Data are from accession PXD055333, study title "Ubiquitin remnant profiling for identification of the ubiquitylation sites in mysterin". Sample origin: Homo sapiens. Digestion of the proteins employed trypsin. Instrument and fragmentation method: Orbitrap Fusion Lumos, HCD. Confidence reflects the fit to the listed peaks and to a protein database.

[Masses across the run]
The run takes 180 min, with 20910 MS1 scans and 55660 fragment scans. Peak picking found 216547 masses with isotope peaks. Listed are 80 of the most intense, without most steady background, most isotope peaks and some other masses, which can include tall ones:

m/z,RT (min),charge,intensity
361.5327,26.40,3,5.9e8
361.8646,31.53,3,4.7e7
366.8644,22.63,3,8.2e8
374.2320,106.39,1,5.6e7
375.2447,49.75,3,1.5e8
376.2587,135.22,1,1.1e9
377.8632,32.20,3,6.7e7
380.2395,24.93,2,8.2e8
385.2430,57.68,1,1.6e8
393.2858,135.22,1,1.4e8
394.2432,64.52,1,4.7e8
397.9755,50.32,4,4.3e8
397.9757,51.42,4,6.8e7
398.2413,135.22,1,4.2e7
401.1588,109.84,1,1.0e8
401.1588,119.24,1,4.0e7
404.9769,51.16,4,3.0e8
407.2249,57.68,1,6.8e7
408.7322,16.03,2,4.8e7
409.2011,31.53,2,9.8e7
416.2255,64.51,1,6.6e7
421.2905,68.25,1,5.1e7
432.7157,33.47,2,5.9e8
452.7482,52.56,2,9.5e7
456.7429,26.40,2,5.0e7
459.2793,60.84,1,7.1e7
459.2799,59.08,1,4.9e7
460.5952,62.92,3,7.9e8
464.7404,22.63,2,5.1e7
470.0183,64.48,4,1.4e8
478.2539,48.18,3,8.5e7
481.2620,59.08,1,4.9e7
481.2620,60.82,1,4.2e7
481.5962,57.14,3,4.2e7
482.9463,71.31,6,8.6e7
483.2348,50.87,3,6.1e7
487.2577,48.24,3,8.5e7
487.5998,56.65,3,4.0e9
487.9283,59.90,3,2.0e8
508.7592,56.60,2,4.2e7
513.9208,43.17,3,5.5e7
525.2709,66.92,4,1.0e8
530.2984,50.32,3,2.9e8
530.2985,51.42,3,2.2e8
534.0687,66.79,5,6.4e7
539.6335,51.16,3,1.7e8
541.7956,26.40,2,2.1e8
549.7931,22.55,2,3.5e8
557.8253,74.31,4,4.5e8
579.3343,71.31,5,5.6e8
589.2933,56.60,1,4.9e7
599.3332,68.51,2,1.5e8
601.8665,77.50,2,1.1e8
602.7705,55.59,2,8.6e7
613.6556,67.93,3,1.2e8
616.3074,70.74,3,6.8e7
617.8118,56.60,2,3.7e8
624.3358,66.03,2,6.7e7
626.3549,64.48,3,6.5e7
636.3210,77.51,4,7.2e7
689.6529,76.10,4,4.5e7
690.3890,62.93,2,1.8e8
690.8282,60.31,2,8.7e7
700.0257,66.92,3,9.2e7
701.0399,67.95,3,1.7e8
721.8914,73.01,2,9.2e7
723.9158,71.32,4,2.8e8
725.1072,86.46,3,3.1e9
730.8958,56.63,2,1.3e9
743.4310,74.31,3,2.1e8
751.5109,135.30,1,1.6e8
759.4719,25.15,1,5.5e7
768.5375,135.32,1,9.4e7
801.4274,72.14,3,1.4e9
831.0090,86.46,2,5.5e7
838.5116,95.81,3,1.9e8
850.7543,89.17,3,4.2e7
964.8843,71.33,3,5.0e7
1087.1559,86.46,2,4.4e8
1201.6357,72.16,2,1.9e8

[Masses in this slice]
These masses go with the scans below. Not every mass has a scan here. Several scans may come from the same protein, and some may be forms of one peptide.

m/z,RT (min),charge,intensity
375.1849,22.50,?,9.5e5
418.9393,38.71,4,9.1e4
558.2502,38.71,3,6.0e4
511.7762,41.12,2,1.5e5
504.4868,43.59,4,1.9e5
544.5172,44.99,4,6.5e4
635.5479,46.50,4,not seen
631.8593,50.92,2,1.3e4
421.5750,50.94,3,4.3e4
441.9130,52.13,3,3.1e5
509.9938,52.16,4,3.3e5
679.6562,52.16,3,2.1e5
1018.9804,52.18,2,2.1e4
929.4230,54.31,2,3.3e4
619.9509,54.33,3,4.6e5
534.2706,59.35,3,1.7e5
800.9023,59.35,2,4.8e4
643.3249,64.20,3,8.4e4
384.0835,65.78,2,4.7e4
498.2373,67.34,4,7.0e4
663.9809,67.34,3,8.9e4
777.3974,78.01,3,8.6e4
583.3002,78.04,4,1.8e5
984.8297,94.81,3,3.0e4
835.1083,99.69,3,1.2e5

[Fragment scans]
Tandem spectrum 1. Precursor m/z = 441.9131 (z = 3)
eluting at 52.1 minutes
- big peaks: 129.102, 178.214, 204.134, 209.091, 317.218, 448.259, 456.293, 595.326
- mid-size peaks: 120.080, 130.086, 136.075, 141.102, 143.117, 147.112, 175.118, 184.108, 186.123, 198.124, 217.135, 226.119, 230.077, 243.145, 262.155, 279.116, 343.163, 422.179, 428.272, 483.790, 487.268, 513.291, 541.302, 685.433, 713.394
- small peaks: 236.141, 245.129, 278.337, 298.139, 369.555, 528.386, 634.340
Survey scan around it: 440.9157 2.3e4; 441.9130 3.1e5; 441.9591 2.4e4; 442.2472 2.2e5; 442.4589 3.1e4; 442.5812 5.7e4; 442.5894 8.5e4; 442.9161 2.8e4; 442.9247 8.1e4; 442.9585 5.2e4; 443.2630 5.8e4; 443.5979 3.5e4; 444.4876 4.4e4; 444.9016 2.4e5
Sequence: NKPFK[GG]FMLGK (confidence 99%)
Protein: Peptidyl-prolyl cis-trans isomerase FKBP1A (FKBP1A, P62942) (or a close relative)
Fragment ions:
m/z 120.080: immonium F
m/z 129.102: y1-18
m/z 130.086: y1-17
m/z 147.112: y1
m/z 186.123: y2-18
m/z 204.134: y2
m/z 226.119: b2-17
m/z 243.145: b2
m/z 317.218: y3
m/z 448.259: y4
m/z 487.268: b4
m/z 541.302: y8^2+
m/z 595.326: y5
m/z 634.340: internal K[GG]FML

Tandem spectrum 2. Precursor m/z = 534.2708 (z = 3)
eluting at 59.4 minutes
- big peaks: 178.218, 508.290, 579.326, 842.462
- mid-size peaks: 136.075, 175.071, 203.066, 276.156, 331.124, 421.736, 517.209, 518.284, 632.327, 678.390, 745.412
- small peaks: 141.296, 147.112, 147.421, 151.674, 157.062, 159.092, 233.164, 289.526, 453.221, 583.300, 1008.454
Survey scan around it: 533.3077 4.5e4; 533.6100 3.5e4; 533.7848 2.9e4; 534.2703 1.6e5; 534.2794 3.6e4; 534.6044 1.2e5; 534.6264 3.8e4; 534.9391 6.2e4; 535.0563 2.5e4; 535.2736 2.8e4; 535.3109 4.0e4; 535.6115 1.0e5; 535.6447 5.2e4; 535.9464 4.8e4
Sequence: SDQWK[GG]PLNLEEK (confidence 99%)
Protein: Eukaryotic translation initiation factor 4 gamma 1 (EIF4G1, Q04637)
Fragment ions:
m/z 147.112: y1
m/z 159.092: immonium W
m/z 175.071: a2
m/z 203.066: b2
m/z 276.156: y2
m/z 331.124: b3
m/z 421.736: y7^2+
m/z 517.209: b4
m/z 518.284: y4
m/z 632.327: y5
m/z 745.412: y6
m/z 842.462: y7

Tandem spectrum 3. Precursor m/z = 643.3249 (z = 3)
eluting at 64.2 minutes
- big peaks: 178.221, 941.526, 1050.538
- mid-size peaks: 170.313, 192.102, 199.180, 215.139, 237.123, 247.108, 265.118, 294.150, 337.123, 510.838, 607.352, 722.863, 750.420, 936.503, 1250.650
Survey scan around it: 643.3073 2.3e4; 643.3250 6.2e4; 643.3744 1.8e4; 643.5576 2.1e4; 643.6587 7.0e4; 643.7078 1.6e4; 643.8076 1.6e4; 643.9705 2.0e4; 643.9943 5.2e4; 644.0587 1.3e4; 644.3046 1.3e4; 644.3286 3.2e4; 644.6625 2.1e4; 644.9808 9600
Sequence: YTEGVQSLNWTK[GG]IM[Oxidation]K (confidence 90%)
Protein: FACT complex subunit SPT16 (SUPT16H, Q9Y5B9)
Fragment ions:
m/z 237.123: a2
m/z 247.108: b2-18
m/z 265.118: b2
m/z 294.150: y2
m/z 750.420: y5
m/z 936.503: y6
m/z 1050.538: y7
m/z 1250.650: y9

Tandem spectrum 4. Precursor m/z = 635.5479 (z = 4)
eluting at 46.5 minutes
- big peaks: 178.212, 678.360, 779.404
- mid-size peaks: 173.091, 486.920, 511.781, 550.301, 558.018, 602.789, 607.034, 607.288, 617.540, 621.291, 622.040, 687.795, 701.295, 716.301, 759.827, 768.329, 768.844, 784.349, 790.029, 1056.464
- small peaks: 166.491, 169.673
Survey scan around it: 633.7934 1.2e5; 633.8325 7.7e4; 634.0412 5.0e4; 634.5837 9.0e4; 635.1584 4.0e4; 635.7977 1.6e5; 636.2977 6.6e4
Sequence: TAADKDRGEEDADGSK[GG]TQDLFR (confidence 90%)
Protein: Eukaryotic translation initiation factor 4 gamma 1 (EIF4G1, Q04637)
Fragment ions:
m/z 173.091: b2
m/z 550.301: y4
m/z 678.360: y5
m/z 687.795: b13^2+
m/z 716.301: b14^2+
m/z 759.827: b15^2+
m/z 779.404: y6
m/z 1056.464: b10-17

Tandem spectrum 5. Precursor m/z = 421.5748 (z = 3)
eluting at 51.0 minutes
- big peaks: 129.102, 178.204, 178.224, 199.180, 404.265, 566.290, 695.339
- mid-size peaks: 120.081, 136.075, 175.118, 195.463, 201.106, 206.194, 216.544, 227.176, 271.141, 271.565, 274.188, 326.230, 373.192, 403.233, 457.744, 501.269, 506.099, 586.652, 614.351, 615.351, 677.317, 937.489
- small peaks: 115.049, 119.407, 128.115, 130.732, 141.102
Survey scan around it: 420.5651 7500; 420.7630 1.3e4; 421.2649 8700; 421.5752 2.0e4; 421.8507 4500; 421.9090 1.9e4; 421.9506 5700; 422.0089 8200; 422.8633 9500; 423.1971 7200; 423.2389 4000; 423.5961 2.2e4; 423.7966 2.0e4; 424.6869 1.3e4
Sequence: LIVK[GG]EYEVR (confidence 99%)
Protein: Testis-specific Y-encoded-like protein 1 (TSPYL1, Q9H0U9)
Fragment ions:
m/z 136.075: immonium Y
m/z 175.118: y1
m/z 199.180: a2
m/z 227.176: b2
m/z 274.188: y2
m/z 403.233: y3
m/z 566.290: y4
m/z 677.317: y5-18
m/z 695.339: y5
m/z 937.489: y6

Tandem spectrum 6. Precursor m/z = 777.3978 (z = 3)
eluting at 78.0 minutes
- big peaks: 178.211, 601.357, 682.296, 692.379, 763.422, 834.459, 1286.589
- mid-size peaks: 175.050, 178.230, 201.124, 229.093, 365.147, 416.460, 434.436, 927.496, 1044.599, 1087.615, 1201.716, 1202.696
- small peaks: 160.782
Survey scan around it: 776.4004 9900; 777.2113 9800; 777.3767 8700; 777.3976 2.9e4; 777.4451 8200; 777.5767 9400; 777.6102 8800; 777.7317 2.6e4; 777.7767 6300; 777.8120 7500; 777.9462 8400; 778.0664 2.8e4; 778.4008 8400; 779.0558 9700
Sequence: TVLEHYALEDDPLAAFK[GG]QR (confidence 90%)
Protein: Mitochondrial import inner membrane translocase subunit TIM50 (TIMM50, Q3ZCQ8)
Fragment ions:
m/z 201.124: b2
m/z 692.379: y4
m/z 763.422: y5
m/z 834.459: y6
m/z 927.496: b8
m/z 1044.599: y8
m/z 1286.589: b11

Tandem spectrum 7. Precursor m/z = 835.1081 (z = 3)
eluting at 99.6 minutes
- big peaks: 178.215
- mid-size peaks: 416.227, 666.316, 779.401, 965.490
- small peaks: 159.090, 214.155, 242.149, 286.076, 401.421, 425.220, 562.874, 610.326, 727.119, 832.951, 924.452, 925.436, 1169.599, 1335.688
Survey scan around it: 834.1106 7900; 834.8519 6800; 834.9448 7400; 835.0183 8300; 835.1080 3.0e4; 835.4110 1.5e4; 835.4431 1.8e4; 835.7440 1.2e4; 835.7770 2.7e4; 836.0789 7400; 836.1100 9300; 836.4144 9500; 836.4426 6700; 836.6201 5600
Sequence: QIWTVNEALIQK[GG]WLSYPSGR (confidence 90%)
Protein: Probable E3 ubiquitin-protein ligase HERC4 (HERC4, Q5GLZ8)
Fragment ions:
m/z 159.090: immonium W
m/z 214.155: a2
m/z 242.149: b2
m/z 416.227: y4
m/z 610.326: b5-18
m/z 666.316: y6
m/z 779.401: y7
m/z 924.452: b8-18
m/z 925.436: b8-17
m/z 965.490: y8
m/z 1335.688: y10

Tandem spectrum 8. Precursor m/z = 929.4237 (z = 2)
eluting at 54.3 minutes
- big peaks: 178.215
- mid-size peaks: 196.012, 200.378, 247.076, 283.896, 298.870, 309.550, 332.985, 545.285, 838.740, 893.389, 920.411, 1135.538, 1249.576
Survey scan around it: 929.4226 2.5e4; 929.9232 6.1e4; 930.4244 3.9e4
Sequence: WFTSSNK[GG]STC[Carbamidomethyl]PLC[Carbamidomethyl]R (confidence 90%)
Protein: E3 ubiquitin-protein ligase listerin (LTN1, O94822)
Fragment ions:
m/z 545.285: y4
m/z 893.389: y7
m/z 920.411: precursor-18^2+
m/z 1135.538: y8
m/z 1249.576: y9

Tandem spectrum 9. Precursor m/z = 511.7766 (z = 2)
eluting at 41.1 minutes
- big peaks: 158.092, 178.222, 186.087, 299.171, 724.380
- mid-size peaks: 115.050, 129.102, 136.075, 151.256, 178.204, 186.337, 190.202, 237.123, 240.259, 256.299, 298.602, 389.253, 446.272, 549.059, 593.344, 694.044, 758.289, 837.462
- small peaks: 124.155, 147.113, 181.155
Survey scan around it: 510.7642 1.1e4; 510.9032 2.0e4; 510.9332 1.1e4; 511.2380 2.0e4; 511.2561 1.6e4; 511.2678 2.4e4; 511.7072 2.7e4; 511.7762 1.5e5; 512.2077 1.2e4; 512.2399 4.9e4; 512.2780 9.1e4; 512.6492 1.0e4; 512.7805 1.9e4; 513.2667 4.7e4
Sequence: NAIMFGK[GG]K (confidence 99%)
Protein: FACT complex subunit SPT16 (SUPT16H, Q9Y5B9)
Fragment ions:
m/z 129.102: y1-18
m/z 147.113: y1
m/z 158.092: a2
m/z 186.087: b2
m/z 299.171: b3
m/z 389.253: y2
m/z 446.272: y3
m/z 593.344: y4
m/z 724.380: y5
m/z 837.462: y6

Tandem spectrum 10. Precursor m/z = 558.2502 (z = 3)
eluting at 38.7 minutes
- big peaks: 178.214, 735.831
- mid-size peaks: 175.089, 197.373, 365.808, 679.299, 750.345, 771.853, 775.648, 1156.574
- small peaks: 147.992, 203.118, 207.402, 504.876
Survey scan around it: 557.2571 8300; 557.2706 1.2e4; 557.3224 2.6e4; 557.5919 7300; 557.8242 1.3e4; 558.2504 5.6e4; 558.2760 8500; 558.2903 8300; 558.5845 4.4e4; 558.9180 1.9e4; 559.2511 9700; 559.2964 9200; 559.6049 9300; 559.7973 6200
Sequence: MAPDHEK[GG]AC[Carbamidomethyl]IAC[Carbamidomethyl]R (confidence 90%)
Protein: DnaJ homolog subfamily C member 7 (DNAJC7, Q99615)
Fragment ions:
m/z 175.089: a2
m/z 679.299: y5
m/z 735.831: y11^2+
m/z 750.345: y6

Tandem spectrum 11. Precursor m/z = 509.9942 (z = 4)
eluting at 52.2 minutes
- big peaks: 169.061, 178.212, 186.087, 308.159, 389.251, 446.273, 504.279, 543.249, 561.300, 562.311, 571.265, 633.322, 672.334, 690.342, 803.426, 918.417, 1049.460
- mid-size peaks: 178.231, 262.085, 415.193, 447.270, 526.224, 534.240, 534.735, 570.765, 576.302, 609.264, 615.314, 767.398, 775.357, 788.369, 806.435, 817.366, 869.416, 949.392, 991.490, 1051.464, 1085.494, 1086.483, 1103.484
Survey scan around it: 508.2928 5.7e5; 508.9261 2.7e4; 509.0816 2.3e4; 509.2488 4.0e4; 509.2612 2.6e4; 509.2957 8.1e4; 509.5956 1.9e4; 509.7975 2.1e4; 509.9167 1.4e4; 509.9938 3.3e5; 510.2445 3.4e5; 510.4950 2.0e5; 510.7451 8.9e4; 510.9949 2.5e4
Sequence: GQTC[Carbamidomethyl]VVHYTGMLEDGK[GG]K (confidence 99%)
Protein: Peptidyl-prolyl cis-trans isomerase FKBP1A (FKBP1A, P62942)
Fragment ions:
m/z 169.061: b2-17
m/z 186.087: b2
m/z 262.085: internal TC[Carbamidomethyl]
m/z 389.251: y2
m/z 415.193: internal DGK[GG]
m/z 446.273: y3
m/z 543.249: b10-18^2+
m/z 561.300: y4
m/z 609.264: b11-17^2+
m/z 672.334: y5-18
m/z 690.342: y5
m/z 803.426: y6
m/z 991.490: y8
m/z 1085.494: b10-18

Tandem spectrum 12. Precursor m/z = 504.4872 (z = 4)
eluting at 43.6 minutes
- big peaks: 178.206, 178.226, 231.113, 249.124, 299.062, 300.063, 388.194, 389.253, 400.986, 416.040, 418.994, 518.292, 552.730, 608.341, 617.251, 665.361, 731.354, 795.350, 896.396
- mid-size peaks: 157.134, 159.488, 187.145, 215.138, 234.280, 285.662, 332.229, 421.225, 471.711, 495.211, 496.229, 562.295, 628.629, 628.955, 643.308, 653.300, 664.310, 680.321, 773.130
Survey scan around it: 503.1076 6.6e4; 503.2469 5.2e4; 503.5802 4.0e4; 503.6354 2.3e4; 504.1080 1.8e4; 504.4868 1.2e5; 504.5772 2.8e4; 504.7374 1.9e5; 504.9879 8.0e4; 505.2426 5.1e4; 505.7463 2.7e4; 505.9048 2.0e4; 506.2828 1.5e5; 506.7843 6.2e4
Sequence: EFEKDKDDDEVFEK[GG]K (confidence 55%)
Protein: Eukaryotic translation initiation factor 4 gamma 1 (EIF4G1, Q04637), if the peptide is right
Fragment ions:
m/z 249.124: a2
m/z 389.253: y2
m/z 495.211: b8-18^2+
m/z 518.292: y3
m/z 552.730: b9-18^2+
m/z 617.251: b10-18^2+
m/z 665.361: y4

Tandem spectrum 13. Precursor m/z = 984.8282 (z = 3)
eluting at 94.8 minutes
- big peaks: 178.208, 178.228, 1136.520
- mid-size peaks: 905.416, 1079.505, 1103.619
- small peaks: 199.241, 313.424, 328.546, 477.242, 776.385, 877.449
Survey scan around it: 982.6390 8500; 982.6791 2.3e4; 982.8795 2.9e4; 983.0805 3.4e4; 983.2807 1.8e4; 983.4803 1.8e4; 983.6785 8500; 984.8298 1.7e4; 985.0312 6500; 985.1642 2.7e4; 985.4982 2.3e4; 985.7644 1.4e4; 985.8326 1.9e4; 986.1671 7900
Sequence: ELALNTAQFAK[GG]SLAMLGSSEDNTALSR (confidence 60%)
Protein: Sorting nexin-1 (SNX1, Q13596), if the peptide is right
Fragment ions:
m/z 776.385: y7
m/z 905.416: y8
m/z 1079.505: y10
m/z 1136.520: y11

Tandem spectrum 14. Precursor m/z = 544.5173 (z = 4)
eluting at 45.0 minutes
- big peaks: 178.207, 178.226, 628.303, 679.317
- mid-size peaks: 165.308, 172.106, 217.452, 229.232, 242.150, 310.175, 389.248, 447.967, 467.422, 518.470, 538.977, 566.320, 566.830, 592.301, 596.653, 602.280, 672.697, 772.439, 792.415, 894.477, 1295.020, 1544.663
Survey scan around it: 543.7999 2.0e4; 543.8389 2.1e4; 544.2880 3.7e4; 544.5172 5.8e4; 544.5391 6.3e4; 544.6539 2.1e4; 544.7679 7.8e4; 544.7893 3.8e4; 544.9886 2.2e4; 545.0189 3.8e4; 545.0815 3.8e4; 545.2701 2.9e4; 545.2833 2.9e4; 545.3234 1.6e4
Sequence: IHNAENIQPGEQK[GG]YEYK (confidence 90%)
Protein: Eukaryotic translation initiation factor 4 gamma 1 (EIF4G1, Q04637)
Fragment ions:
m/z 310.175: y2
m/z 602.280: y4
m/z 628.303: y9^2+
m/z 679.317: b6
m/z 792.415: b7

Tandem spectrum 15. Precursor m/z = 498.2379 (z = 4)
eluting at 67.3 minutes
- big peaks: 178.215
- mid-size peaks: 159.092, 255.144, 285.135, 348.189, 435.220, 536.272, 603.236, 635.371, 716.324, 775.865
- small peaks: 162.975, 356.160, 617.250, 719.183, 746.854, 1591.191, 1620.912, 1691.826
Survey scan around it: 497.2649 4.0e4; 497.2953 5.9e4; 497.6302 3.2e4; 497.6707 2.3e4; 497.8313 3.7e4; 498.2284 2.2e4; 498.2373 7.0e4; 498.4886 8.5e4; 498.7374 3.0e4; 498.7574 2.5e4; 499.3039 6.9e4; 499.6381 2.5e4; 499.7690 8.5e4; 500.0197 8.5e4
Sequence: FHSAC[Carbamidomethyl]LYK[GG]WFTSSNK (confidence 90%)
Protein: E3 ubiquitin-protein ligase listerin (LTN1, O94822)
Fragment ions:
m/z 159.092: immonium W
m/z 285.135: b2
m/z 348.189: y3
m/z 435.220: y4
m/z 536.272: y5
m/z 603.236: b5
m/z 716.324: b6

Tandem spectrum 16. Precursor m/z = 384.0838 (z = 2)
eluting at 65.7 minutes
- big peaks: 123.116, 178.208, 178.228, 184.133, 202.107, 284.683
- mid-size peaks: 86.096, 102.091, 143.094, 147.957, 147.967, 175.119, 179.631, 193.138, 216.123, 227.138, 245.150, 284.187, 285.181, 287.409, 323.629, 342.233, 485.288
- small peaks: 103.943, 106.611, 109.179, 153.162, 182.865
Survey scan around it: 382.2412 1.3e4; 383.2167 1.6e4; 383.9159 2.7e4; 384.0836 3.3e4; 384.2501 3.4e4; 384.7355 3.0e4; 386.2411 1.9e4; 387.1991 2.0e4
Sequence: not identified

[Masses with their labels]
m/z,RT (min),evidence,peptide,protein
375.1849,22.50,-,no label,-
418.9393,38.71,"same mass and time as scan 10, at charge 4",MAPDHEK[GG]AC[Carbamidomethyl]IAC[Carbamidomethyl]R,DNAJC7
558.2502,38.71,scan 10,MAPDHEK[GG]AC[Carbamidomethyl]IAC[Carbamidomethyl]R,DNAJC7
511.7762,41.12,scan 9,NAIMFGK[GG]K,SUPT16H
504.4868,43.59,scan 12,EFEKDKDDDEVFEK[GG]K (uncertain),"EIF4G1, if the peptide is right"
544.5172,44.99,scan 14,IHNAENIQPGEQK[GG]YEYK,EIF4G1
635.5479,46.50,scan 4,TAADKDRGEEDADGSK[GG]TQDLFR,EIF4G1
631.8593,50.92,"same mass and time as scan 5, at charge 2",LIVK[GG]EYEVR,TSPYL1
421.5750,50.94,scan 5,LIVK[GG]EYEVR,TSPYL1
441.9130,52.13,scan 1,NKPFK[GG]FMLGK,FKBP1A (or a close relative)
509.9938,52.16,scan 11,GQTC[Carbamidomethyl]VVHYTGMLEDGK[GG]K,FKBP1A
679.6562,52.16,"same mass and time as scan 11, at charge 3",GQTC[Carbamidomethyl]VVHYTGMLEDGK[GG]K,FKBP1A
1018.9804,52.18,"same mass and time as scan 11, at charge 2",GQTC[Carbamidomethyl]VVHYTGMLEDGK[GG]K,FKBP1A
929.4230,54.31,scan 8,WFTSSNK[GG]STC[Carbamidomethyl]PLC[Carbamidomethyl]R,LTN1
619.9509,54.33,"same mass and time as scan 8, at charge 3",WFTSSNK[GG]STC[Carbamidomethyl]PLC[Carbamidomethyl]R,LTN1
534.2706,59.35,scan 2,SDQWK[GG]PLNLEEK,EIF4G1
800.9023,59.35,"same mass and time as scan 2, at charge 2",SDQWK[GG]PLNLEEK,EIF4G1
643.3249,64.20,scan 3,YTEGVQSLNWTK[GG]IM[Oxidation]K,SUPT16H
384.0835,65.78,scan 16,no label,-
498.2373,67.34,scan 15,FHSAC[Carbamidomethyl]LYK[GG]WFTSSNK,LTN1
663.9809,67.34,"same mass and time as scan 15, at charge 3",FHSAC[Carbamidomethyl]LYK[GG]WFTSSNK,LTN1
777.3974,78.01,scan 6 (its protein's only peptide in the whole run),TVLEHYALEDDPLAAFK[GG]QR,TIMM50 (rests on one peptide)
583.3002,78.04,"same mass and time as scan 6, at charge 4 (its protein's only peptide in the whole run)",TVLEHYALEDDPLAAFK[GG]QR,TIMM50 (rests on one peptide)
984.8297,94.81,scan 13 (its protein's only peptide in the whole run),ELALNTAQFAK[GG]SLAMLGSSEDNTALSR (uncertain),"SNX1, if the peptide is right (rests on one peptide)"
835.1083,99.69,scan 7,QIWTVNEALIQK[GG]WLSYPSGR,HERC4

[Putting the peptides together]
- Scans 1 and 11: 2 peptides of Peptidyl-prolyl cis-trans isomerase FKBP1A (FKBP1A, P62942). These scans cover residues 20-36 and 44-53 of its 108 residues. 1 of the peptides could also come from a close relative.
- Scans 2, 4 and 14: 3 peptides of Eukaryotic translation initiation factor 4 gamma 1 (EIF4G1, Q04637). These scans cover residues 581-609 and 741-762 of its 1599 residues. Scan 12 may belong here too.
- Scans 3 and 9: 2 peptides of FACT complex subunit SPT16 (SUPT16H, Q9Y5B9). These scans cover residues 726-733 and 893-907 of its 1047 residues.
- Scans 8 and 15: 2 peptides of E3 ubiquitin-protein ligase listerin (LTN1, O94822). These scans cover residues 1741-1762 of its 1766 residues.